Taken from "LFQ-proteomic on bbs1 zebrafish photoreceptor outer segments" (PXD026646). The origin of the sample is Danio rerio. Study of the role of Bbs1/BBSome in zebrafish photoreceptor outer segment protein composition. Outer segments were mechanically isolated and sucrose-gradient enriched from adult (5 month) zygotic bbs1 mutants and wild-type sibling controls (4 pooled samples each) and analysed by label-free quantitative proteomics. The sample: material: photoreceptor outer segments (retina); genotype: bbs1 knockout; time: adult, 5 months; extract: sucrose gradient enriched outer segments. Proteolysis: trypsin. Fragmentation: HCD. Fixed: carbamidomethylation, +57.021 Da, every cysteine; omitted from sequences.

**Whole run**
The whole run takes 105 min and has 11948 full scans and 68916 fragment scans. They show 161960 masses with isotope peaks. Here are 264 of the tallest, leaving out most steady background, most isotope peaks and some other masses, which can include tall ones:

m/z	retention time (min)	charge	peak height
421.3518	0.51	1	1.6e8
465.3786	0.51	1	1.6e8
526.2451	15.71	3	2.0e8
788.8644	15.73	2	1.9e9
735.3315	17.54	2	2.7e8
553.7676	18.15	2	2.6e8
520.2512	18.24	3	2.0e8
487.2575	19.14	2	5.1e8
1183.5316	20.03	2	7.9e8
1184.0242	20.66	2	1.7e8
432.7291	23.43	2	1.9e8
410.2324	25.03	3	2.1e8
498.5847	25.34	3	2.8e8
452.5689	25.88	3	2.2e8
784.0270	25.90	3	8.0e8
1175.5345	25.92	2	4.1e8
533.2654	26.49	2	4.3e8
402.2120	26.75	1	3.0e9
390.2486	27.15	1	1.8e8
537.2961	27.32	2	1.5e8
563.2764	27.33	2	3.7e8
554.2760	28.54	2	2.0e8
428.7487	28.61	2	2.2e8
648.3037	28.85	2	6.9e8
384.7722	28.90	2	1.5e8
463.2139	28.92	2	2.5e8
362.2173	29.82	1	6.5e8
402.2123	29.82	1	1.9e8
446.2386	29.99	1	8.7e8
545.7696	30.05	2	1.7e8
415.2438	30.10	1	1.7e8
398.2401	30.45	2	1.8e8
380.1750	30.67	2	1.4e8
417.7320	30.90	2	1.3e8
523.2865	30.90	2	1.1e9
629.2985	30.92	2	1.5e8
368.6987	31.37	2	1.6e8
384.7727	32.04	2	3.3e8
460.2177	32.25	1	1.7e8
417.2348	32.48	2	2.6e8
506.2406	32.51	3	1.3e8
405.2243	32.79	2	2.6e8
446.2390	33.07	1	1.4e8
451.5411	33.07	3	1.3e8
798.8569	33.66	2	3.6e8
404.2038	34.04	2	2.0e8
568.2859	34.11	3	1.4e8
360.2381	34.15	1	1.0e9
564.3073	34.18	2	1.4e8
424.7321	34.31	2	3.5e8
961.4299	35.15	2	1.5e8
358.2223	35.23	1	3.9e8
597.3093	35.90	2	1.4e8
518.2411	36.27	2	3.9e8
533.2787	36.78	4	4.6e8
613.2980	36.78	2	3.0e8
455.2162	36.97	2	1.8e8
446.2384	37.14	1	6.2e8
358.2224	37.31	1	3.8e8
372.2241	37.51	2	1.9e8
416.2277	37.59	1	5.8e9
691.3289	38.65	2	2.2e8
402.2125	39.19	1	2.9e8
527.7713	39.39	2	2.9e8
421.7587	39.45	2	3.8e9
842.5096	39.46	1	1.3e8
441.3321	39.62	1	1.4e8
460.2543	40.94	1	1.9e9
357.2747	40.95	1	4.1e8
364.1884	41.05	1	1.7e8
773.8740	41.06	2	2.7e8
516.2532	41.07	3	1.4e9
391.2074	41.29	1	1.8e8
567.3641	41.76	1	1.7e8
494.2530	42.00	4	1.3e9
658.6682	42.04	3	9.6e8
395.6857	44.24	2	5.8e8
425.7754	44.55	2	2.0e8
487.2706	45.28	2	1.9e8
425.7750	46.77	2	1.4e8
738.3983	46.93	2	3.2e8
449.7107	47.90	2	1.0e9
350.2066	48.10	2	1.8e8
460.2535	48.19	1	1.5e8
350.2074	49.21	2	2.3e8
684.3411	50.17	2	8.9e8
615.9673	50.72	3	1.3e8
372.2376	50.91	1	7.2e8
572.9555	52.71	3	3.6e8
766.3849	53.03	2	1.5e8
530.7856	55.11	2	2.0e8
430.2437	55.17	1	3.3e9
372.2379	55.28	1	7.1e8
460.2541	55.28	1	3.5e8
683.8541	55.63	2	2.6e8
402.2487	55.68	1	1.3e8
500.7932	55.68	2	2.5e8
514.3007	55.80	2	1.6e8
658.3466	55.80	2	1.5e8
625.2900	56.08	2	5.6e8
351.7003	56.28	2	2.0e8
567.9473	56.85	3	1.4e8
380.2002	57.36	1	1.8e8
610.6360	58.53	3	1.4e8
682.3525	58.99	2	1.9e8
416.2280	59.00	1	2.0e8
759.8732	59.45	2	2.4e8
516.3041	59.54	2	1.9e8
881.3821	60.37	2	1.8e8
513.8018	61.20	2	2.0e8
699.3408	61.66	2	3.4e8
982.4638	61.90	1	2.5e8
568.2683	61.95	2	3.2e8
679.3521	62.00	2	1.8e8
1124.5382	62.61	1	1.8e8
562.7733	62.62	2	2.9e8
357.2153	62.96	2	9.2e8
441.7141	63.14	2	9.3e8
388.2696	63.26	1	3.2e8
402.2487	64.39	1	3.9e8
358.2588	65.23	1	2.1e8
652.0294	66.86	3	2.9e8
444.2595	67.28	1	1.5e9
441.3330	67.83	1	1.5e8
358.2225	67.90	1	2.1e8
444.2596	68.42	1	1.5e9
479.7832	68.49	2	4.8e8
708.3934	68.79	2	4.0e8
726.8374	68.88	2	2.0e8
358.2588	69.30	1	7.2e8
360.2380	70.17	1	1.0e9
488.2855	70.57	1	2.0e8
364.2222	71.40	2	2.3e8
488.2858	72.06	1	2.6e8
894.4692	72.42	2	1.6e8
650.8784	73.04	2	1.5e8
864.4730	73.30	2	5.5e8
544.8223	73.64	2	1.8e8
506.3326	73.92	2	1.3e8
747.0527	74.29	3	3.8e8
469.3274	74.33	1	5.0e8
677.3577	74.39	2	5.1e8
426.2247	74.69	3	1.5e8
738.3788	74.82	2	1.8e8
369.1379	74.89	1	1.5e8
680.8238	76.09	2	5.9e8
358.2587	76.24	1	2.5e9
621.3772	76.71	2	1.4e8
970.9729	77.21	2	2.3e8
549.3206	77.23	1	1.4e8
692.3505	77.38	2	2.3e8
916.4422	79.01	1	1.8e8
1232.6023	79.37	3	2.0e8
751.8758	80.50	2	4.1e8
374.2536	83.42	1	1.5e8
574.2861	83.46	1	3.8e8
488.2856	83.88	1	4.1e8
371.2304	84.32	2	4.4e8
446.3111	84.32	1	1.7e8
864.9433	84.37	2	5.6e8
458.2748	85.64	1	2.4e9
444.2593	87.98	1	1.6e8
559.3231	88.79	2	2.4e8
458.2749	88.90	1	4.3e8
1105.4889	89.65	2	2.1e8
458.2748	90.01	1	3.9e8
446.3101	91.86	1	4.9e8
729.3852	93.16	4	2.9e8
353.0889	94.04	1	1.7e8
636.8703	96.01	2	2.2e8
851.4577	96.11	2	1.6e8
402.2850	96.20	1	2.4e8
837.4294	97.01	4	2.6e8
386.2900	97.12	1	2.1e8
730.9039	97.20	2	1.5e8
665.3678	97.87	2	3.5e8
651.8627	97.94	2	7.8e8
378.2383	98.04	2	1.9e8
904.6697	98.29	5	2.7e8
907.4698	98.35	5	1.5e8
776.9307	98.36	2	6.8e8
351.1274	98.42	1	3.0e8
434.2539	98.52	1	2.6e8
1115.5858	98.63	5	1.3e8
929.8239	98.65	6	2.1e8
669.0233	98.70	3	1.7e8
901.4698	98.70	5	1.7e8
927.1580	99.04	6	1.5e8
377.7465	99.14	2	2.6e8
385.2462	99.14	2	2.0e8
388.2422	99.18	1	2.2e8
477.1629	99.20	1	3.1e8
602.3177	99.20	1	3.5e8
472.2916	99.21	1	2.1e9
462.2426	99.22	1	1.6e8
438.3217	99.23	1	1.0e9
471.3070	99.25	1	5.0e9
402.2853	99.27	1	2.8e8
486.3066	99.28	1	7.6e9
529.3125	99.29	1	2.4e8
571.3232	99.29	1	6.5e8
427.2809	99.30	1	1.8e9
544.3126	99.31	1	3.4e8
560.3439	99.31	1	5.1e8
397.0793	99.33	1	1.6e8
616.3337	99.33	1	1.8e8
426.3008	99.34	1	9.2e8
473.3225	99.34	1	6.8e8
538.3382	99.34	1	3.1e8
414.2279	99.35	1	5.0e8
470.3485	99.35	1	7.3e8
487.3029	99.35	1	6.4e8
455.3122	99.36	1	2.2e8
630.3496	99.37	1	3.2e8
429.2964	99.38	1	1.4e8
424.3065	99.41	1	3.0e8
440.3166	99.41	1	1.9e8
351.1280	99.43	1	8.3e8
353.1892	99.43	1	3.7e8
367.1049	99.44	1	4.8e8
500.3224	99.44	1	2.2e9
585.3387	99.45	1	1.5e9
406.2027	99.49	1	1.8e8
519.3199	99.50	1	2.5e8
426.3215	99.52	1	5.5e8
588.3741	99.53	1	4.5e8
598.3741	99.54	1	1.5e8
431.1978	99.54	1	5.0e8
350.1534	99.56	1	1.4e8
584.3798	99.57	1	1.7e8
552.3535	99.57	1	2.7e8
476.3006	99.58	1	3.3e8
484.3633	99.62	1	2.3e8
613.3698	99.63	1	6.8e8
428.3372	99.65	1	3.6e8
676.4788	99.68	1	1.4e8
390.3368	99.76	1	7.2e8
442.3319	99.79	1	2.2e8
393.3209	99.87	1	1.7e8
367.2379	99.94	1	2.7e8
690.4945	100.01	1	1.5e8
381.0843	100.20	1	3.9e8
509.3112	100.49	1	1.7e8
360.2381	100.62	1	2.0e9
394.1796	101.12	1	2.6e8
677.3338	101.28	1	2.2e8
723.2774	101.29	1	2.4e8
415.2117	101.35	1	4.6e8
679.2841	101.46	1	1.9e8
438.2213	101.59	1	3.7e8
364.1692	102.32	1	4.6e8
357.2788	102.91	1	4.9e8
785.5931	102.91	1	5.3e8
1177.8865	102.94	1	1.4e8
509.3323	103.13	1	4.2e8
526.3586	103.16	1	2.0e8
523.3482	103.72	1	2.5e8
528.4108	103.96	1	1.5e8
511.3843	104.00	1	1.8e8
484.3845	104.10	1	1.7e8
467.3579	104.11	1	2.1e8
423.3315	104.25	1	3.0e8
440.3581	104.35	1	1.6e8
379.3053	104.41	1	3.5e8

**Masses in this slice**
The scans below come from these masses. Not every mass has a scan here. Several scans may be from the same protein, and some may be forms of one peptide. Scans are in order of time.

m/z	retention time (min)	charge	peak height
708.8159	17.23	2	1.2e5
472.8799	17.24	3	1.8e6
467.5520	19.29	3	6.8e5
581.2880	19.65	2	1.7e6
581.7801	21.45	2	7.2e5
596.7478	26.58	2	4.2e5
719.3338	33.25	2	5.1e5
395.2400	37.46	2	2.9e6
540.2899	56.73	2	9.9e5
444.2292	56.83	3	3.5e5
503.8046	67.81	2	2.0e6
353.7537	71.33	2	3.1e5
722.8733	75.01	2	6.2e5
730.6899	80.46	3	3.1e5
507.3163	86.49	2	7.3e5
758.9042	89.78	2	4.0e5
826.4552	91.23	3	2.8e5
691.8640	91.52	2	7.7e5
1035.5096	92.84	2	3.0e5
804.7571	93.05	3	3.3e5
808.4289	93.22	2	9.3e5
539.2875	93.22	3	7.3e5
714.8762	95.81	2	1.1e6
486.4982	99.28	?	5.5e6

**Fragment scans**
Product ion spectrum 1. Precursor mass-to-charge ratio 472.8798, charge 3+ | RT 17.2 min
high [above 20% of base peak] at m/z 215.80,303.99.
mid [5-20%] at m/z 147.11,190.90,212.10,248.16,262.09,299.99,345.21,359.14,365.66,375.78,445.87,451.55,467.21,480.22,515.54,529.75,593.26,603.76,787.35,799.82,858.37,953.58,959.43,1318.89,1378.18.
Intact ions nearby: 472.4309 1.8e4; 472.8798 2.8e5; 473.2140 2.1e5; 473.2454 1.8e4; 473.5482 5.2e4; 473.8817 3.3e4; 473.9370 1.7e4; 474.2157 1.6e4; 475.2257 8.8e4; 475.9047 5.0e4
Assigned peaks:
* 147.11 = y1
* 593.26 = y5
* 365.66 = y6^2
* 787.35 = y7
* 858.37 = y8
* 959.43 = y9
* 480.22 = y9^2
* 529.75 = y10^2
* 212.10 = b2
* 359.14 = b3
* 451.55 = precursor-CH4SO^3
* 467.21 = precursor-NH3^3
First choice: PNM(+15.99)VTAGHACSQK [good]

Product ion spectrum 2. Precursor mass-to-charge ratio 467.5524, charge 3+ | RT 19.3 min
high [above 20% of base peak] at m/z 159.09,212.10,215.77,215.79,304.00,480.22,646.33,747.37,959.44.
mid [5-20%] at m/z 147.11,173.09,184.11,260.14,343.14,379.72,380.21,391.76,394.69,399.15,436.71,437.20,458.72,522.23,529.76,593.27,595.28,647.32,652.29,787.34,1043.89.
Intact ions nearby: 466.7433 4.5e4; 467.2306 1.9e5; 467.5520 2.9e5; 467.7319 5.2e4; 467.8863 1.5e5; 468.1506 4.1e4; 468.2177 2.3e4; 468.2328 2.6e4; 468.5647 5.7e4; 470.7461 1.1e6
Against scan 1, this peptide measures about 15.98 Da lighter. Shared peaks include that scan's b2, y1, y5, y7, y9, y9^2 and y10^2.
Assigned peaks:
* 147.11 = y1
* 522.23 = y4
* 593.27 = y5
* 787.34 = y7
* 959.44 = y9
* 480.22 = y9^2
* 529.76 = y10^2
* 595.28 = y11^2
* 652.29 = y12^2
* 212.10 = b2
* 343.14 = b3
* 173.09 = y3-NH3^2
* 184.11 = a2
First choice: PNMVTAGHACSQK [firm]

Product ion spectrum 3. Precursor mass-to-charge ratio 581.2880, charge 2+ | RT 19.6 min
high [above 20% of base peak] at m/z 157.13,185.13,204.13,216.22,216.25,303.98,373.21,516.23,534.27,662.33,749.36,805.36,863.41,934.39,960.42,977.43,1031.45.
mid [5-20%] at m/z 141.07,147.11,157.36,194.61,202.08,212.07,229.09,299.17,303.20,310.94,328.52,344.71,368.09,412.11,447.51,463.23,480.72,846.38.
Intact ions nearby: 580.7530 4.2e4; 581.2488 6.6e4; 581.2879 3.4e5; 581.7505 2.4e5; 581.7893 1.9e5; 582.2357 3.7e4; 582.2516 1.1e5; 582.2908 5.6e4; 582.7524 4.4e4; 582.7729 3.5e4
Assigned peaks:
* 147.11 = y1
* 204.13 = y2
* 303.20 = y3
* 463.23 = y4
* 534.27 = y5
* 662.33 = y6
* 749.36 = y7
* 863.41 = y8
* 977.43 = y9
* 185.13 = b2
* 299.17 = b3
* 846.38 = y8-NH3
* 960.42 = y9-NH3
* 480.72 = y9-NH3^2
* 157.13 = a2
* 202.08 = internal NS
* 229.09 = internal NN
First choice: ALNNSQACVGK [firm]

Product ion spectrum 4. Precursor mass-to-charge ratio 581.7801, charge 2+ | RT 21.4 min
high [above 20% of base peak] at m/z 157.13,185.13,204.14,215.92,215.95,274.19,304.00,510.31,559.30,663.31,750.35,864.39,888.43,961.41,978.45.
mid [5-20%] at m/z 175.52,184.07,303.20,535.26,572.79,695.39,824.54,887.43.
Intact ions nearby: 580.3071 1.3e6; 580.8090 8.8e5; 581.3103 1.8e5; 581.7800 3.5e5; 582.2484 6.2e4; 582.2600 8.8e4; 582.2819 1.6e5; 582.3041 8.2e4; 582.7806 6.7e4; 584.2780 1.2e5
Compared with scan 3, this peptide measures about 0.98 Da heavier. Recurring here: scan 3's b2, y2 and y3. Shifted by that mass: that scan's y6 to 663.31, y7 to 750.35, y8 to 864.39.
Assigned peaks:
* 204.14 = y2
* 303.20 = y3
* 663.31 = y6
* 750.35 = y7
* 864.39 = y8
* 978.45 = y9
* 185.13 = b2
* 961.41 = y9-NH3
* 157.13 = a2
First choice: ALNNSQ(+0.98)ACVGK [tentative]

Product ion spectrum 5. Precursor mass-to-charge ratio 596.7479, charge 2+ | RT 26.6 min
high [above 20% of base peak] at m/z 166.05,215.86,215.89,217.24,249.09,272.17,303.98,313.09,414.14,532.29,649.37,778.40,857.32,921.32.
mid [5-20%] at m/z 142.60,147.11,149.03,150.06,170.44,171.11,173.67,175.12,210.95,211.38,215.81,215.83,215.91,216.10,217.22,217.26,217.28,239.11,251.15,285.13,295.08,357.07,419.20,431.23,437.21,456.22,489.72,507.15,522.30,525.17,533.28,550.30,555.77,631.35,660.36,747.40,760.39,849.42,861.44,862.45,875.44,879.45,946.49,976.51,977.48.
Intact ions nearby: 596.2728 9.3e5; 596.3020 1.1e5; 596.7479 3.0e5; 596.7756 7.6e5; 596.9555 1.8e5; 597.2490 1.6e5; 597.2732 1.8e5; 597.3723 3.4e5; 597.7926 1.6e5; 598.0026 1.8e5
Assigned peaks:
* 175.12 = y1
* 272.17 = y2
* 285.13 = b2
* 921.32 = b7
* 857.32 = b7-CH4SO
First choice: HFMM(+15.99)DQDPR [speculative] or HFM(+15.99)MDQDPR [speculative]

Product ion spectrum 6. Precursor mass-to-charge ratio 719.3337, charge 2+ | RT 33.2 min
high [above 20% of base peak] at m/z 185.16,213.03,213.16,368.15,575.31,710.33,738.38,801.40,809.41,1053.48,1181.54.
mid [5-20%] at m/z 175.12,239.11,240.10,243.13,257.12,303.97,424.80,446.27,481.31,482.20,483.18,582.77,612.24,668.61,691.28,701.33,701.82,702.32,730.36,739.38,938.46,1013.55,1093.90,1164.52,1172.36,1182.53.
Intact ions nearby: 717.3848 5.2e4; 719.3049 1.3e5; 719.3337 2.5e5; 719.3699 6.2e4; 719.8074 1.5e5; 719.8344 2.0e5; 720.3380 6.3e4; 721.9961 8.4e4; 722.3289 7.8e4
Assigned peaks:
* 175.12 = y1
* 446.27 = y4
* 575.31 = y5
* 738.38 = y6
* 809.41 = y7
* 938.46 = y8
* 1053.48 = y9
* 1181.54 = y10
* 257.12 = b2
* 1164.52 = y10-NH3
* 582.77 = y10-NH3^2
* 239.11 = b2-H2O
* 240.10 = b2-NH3
* 368.15 = b3-NH3
* 482.20 = b4-H2O
* 483.18 = b4-NH3
* 710.33 = precursor-H2O^2
First choice: QQQDEAYEASLR [firm]

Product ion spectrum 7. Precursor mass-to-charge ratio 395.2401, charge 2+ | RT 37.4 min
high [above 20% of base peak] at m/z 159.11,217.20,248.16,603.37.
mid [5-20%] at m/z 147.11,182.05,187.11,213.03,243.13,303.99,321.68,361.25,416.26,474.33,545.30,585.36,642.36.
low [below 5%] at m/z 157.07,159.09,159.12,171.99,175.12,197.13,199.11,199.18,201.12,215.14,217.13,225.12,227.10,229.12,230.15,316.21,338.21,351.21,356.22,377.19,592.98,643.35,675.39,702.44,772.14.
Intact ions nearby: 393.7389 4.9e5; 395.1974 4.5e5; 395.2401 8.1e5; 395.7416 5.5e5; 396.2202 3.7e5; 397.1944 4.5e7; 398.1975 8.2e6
Assigned peaks:
* 147.11 = y1
* 248.16 = y2
* 361.25 = y3
* 474.33 = y4
* 603.37 = y5
* 702.44 = y6
* 187.11 = b2
* 230.15 = y2-H2O
* 585.36 = y5-H2O
* 159.11 = a2
* 197.13 = internal LT-H2O
* 201.12 = internal VE-CO
* 215.14 = internal LT
* 225.12 = internal EL-H2O
* 229.12 = internal VE
* 243.13 = internal EL
* 338.21 = internal ELL-H2O
* 356.22 = internal ELL
First choice: SVELLTK [firm]

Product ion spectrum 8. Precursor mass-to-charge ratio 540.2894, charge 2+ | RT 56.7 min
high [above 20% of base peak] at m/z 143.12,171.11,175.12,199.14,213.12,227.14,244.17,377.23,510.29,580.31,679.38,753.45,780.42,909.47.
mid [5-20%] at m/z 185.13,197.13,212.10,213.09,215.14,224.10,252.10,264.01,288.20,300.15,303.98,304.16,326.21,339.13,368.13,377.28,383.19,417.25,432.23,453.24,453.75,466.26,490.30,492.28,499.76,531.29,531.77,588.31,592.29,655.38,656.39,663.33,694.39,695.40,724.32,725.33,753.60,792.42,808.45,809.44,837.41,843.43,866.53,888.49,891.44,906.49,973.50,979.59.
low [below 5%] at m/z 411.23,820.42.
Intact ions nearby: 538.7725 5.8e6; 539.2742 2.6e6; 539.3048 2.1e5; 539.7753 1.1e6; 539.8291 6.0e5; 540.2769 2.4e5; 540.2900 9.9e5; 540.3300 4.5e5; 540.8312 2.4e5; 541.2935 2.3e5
Assigned peaks:
* 175.12 = y1
* 304.16 = y2
* 417.25 = y3
* 580.31 = y4
* 679.38 = y5
* 780.42 = y6
* 909.47 = y7
* 171.11 = b2
* 300.15 = b3
* 663.33 = b6
* 383.19 = b4-H2O
* 143.12 = a2
* 531.29 = precursor-H2O^2
* 531.77 = precursor-NH3^2
First choice: GLETVYLER [firm]

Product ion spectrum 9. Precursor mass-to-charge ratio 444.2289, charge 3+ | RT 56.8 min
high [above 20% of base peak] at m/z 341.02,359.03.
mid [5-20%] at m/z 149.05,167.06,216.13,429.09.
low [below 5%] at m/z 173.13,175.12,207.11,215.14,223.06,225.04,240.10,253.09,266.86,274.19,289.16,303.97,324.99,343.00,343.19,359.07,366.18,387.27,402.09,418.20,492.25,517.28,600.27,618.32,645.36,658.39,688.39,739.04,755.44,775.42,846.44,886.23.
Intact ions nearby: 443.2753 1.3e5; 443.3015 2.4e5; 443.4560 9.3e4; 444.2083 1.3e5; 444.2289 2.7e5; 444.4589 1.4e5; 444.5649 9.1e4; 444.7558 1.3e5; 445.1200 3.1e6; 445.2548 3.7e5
Assigned peaks:
* 175.12 = y1
* 289.16 = y2
* 418.20 = y3
* 517.28 = y4
* 618.32 = y5
* 846.44 = y7
* 492.25 = y8^2
* 600.27 = b5
* 207.11 = a2
First choice: SFLHDITVENR [good]

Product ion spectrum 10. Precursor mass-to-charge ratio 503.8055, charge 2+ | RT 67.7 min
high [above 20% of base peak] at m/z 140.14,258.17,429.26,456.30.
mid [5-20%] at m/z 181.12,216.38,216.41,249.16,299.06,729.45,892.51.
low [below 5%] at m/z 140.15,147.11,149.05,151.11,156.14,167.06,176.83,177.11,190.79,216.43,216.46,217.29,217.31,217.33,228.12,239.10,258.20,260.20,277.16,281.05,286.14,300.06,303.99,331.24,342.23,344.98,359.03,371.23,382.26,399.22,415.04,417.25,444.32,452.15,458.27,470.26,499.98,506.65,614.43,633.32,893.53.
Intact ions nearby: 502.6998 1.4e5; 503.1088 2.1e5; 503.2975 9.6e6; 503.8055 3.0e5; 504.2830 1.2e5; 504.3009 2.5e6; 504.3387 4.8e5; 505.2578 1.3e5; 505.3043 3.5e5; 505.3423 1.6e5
Assigned peaks:
* 147.11 = y1
* 260.20 = y2
* 331.24 = y3
* 444.32 = y4
* 614.43 = y6
* 729.45 = y7
* 892.51 = y8
* 277.16 = b2
* 249.16 = a2
First choice: IYDAVLAIK as its M+1 isotope [good]

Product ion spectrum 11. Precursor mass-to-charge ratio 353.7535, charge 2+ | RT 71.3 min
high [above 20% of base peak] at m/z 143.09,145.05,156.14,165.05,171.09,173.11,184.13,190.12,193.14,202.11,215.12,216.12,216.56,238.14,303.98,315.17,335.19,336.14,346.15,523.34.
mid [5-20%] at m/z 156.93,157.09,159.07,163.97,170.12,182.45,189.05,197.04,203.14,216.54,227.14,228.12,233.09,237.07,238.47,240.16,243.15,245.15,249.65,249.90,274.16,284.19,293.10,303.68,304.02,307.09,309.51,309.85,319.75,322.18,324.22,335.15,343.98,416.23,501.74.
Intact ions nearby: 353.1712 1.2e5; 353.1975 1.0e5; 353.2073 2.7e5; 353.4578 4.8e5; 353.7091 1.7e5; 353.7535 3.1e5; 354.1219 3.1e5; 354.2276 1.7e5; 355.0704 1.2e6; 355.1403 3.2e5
Assigned peaks: -
First choice: none found

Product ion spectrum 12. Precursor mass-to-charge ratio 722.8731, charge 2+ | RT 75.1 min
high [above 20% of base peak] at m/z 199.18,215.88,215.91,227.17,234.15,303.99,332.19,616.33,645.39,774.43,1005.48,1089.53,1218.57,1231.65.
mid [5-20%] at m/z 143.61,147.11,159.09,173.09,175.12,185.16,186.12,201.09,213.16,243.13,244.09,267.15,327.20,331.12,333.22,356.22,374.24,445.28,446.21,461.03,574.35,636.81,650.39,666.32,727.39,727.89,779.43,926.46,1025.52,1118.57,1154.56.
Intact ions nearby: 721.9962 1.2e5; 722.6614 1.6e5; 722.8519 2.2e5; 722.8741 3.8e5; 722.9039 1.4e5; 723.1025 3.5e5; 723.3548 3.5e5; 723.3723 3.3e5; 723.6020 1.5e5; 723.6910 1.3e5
Assigned peaks:
* 147.11 = y1
* 234.15 = y2
* 333.22 = y3
* 650.39 = y6
* 779.43 = y7
* 926.46 = y8
* 1089.53 = y9
* 1218.57 = y10
* 227.17 = b2
* 356.22 = b3
* 666.32 = b5
* 199.18 = a2
First choice: ILEYM(+15.99)EGFLVSK [firm]
Probable co-eluting peptide: NVLLSSEVLEDAR, 2+, precursor 722.89. Ions: y1 175.12, b3 327.20, y9 1005.48, y10 1118.57, y11 1231.65

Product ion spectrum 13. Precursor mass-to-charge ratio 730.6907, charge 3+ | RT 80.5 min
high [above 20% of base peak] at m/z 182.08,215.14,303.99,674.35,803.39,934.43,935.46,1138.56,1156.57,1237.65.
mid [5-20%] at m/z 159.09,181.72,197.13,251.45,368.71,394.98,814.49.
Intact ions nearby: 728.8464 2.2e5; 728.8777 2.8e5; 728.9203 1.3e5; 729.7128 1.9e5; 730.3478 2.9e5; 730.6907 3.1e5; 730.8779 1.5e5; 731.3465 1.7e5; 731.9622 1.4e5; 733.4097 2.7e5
Assigned peaks:
* 674.35 = y6
* 803.39 = y7
* 934.43 = y8
* 1156.57 = b10
* 1138.56 = b10-H2O
* 215.14 = a2
First choice: ELYLSHNGIEVMEGLENNK as its M+1 isotope [tentative]

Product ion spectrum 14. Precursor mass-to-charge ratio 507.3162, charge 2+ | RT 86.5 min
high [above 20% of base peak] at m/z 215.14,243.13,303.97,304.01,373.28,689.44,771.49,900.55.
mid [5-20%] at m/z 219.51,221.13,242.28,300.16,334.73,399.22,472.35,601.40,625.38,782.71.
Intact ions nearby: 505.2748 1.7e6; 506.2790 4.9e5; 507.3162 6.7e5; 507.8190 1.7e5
Assigned peaks:
* 373.28 = y3
* 472.35 = y4
* 601.40 = y5
* 771.49 = y7
* 900.55 = y8
* 243.13 = b2
* 300.16 = b3
* 215.14 = a2
First choice: IEGLEVLLK [firm]

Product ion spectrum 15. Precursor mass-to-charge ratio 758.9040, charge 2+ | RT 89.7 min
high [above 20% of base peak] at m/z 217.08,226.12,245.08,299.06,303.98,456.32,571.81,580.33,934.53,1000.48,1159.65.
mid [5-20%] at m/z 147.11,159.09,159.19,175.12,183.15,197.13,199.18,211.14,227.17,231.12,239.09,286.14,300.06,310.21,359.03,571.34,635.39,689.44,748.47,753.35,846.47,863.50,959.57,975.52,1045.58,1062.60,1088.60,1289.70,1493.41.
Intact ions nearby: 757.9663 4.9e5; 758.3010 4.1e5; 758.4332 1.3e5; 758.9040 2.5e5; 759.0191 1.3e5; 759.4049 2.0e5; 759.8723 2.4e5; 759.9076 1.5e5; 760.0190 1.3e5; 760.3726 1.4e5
Assigned peaks:
* 175.12 = y1
* 635.39 = y5
* 748.47 = y6
* 863.50 = y7
* 934.53 = y8
* 1062.60 = y9
* 1159.65 = y10
* 580.33 = y10^2
* 245.08 = b2
* 846.47 = y7-NH3
* 1045.58 = y9-NH3
* 571.81 = y10-NH3^2
* 217.08 = a2
* 183.15 = internal LP-CO
* 199.18 = internal IL-CO
* 211.14 = internal LP
* 226.12 = internal PQ
* 227.17 = internal IL
First choice: DELPQADLYILAR [firm]

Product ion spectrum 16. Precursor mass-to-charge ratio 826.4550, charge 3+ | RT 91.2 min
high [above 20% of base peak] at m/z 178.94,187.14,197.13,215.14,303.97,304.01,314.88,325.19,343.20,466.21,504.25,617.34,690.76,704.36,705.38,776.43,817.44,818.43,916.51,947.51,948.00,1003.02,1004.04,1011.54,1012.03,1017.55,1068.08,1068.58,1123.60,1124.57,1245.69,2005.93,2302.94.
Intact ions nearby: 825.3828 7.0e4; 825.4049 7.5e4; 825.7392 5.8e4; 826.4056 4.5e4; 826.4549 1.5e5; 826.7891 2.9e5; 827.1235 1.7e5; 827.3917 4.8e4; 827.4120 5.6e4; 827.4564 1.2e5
Assigned peaks:
* 504.25 = y4
* 617.34 = y5
* 704.36 = y6
* 817.44 = y7
* 916.51 = y8
* 1017.55 = y9
* 776.43 = y14^2
* 947.51 = y17^2
* 1011.54 = y18^2
* 1068.08 = y19^2
* 215.14 = b2
* 343.20 = b3
* 1003.02 = y18-NH3^2
* 1123.60 = y20-NH3^2
* 197.13 = b2-H2O
* 325.19 = b3-H2O
* 187.14 = a2
* 1068.58 = y19^2 iso1
First choice: ITQLQNLDGLHNLTVLSIQSNR [firm]

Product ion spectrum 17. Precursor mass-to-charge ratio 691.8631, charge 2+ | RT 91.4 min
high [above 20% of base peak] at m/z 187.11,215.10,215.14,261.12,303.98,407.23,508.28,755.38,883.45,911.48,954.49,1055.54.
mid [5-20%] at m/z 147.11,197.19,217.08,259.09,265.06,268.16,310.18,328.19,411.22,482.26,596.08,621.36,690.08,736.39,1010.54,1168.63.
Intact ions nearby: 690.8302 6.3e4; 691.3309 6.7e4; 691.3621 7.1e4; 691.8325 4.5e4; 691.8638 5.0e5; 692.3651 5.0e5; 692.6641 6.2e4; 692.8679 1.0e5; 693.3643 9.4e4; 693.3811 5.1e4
Assigned peaks:
* 147.11 = y1
* 310.18 = y2
* 407.23 = y3
* 508.28 = y4
* 621.36 = y5
* 736.39 = y6
* 883.45 = y7
* 954.49 = y8
* 1055.54 = y9
* 1168.63 = y10
* 215.10 = b2
* 328.19 = b3
* 411.22 = b4-H2O
* 482.26 = b5-H2O
* 187.11 = a2
* 215.14 = internal IT
* 261.12 = internal PY
First choice: DVITAFDLTPYK [firm]

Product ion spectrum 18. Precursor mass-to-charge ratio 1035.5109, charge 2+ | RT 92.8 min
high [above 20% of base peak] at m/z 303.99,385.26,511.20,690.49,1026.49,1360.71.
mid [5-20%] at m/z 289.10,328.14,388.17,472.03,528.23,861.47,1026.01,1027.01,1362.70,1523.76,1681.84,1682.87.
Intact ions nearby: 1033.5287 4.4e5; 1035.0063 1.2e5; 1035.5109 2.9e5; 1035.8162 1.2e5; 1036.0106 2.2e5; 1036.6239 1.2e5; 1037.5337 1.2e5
Assigned peaks:
* 385.26 = y3
* 861.47 = y7
* 1360.71 = y12
* 1523.76 = y13
* 1681.84 = y15
* 289.10 = b2
* 388.17 = b3
* 528.23 = b5-H2O
* 1026.01 = precursor-H2O^2
* 1026.49 = precursor-NH3^2
First choice: QCVSAYPESSVTIFDLPR as its M+1 isotope [good]

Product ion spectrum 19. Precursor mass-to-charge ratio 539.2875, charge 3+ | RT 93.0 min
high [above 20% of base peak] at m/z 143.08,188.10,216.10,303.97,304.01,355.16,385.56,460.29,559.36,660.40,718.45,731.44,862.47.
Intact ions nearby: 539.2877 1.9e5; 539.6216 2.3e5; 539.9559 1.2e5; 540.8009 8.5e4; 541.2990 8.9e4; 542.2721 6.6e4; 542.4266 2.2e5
Assigned peaks:
* 460.29 = y4
* 559.36 = y5
* 660.40 = y6
* 731.44 = y7
* 862.47 = y8
* 216.10 = b2
* 188.10 = a2
* 355.16 = internal PQE
First choice: NTPQEIAMATVTALR [good]

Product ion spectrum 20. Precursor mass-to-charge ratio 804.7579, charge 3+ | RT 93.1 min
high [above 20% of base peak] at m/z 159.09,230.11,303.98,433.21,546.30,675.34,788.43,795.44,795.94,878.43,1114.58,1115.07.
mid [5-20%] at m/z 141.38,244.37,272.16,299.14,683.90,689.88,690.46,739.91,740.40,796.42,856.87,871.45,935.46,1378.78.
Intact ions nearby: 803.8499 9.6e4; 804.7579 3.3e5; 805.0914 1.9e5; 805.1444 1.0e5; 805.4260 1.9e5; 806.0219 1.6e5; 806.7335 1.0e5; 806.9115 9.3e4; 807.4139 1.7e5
Assigned peaks:
* 433.21 = y4
* 546.30 = y5
* 675.34 = y6
* 788.43 = y7
* 935.46 = y8
* 1114.58 = y20^2
* 272.16 = b3
First choice: IASIANLDHLTSLQM(+15.99)LELGSNR [good]

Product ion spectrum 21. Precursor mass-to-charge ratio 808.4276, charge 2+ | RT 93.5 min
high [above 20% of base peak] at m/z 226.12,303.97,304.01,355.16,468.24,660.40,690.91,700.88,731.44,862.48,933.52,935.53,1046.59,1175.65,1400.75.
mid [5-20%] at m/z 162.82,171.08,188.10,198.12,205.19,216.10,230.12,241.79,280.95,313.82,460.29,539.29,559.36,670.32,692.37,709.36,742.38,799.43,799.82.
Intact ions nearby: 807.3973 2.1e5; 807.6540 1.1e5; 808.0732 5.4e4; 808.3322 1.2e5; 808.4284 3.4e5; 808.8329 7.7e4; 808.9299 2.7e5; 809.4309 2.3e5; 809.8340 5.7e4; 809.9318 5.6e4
Same neutral mass as scan 19, at another charge. Recurring here: that scan's b2, y4, y5, y6, y7 and y8.
Assigned peaks:
* 460.29 = y4
* 559.36 = y5
* 660.40 = y6
* 731.44 = y7
* 862.48 = y8
* 933.52 = y9
* 1046.59 = y10
* 1175.65 = y11
* 1400.75 = y13
* 700.88 = y13^2
* 216.10 = b2
* 692.37 = y13-NH3^2
* 188.10 = a2
* 799.43 = precursor-H2O^2
* 198.12 = internal PQ-CO
* 226.12 = internal PQ
* 355.16 = internal PQE
* 468.24 = internal PQEI
* 670.32 = internal PQEIAM
First choice: NTPQEIAMATVTALR [firm]

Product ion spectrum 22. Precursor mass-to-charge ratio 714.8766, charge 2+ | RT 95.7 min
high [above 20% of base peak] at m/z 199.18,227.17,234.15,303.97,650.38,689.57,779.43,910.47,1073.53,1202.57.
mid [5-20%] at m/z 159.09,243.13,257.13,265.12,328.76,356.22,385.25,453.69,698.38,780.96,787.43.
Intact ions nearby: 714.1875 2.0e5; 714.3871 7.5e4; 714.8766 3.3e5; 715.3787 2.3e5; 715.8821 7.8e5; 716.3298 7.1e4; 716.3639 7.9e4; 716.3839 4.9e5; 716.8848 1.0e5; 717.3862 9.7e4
Relative to scan 12, this peptide measures about 15.99 Da lighter. Shared peaks include that scan's b2, b3, y2, y6 and y7. Shifted by that mass: scan 12's y8 to 910.47, y9 to 1073.53, y10 to 1202.57.
Assigned peaks:
* 234.15 = y2
* 650.38 = y6
* 779.43 = y7
* 910.47 = y8
* 1073.53 = y9
* 1202.57 = y10
* 227.17 = b2
* 356.22 = b3
* 199.18 = a2
* 243.13 = internal LE
First choice: ILEYMEGFLVSK [firm]

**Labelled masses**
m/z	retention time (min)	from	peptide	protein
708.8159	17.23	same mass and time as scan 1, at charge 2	PNM(+15.99)VTAGHACSQK	aldoaa
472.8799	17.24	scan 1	PNM(+15.99)VTAGHACSQK	aldoaa
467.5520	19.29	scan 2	PNMVTAGHACSQK	aldoaa
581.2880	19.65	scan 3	ALNNSQACVGK	aldoaa
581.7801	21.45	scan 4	ALNNSQ(+0.98)ACVGK (uncertain)	aldoaa, if the peptide is right
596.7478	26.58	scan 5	HFMM(+15.99)DQDPR (only a guess)	asmt, if the peptide is right
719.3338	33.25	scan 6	QQQDEAYEASLR	faf2
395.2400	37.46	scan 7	SVELLTK	asmt
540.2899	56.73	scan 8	GLETVYLER	ppp1r7
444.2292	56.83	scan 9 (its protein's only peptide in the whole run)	SFLHDITVENR	Gamma-aminobutyric acid receptor subunit pi (A0A2R8QAF5) (rests on one peptide)
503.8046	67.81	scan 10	IYDAVLAIK as its M+1 isotope	asmt
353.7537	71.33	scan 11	unknown	-
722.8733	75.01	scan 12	ILEYM(+15.99)EGFLVSK	asmt
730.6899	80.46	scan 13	ELYLSHNGIEVMEGLENNK as its M+1 isotope (uncertain)	ppp1r7, if the peptide is right
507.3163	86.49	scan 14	IEGLEVLLK	ppp1r7
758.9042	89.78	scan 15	DELPQADLYILAR	asmt
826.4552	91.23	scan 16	ITQLQNLDGLHNLTVLSIQSNR	ppp1r7
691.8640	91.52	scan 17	DVITAFDLTPYK	asmt
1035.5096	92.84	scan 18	QCVSAYPESSVTIFDLPR as its M+1 isotope	asmt
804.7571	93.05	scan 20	IASIANLDHLTSLQM(+15.99)LELGSNR	ppp1r7
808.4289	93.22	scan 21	NTPQEIAMATVTALR	aldoaa
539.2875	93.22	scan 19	NTPQEIAMATVTALR	aldoaa
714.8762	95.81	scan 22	ILEYMEGFLVSK	asmt
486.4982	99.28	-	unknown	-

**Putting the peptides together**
- Scans 1, 2, 3, 19 and 21: 3 peptides of Fructose-bisphosphate aldolase (aldoaa, Q803Q7). These scans cover residues 231-258 and 332-342 of its 364 residues. Scan 4 may belong here too.
- Scans 7, 10, 12, 15, 17, 18 and 22: 6 peptides of Acetylserotonin O-methyltransferase (asmt, A0A8M3B5X1). These scans cover residues 12-23, 171-182, 197-214, 241-253, 263-269 and 338-346 of its 346 residues. Scan 5 may belong here too.
- Scans 8, 14, 16 and 20: 4 peptides of Protein phosphatase 1 regulatory subunit 7 (ppp1r7, Q32PL1). These scans cover residues 76-84, 161-182, 205-226 and 307-315 of its 345 residues. Scan 13 may belong here too.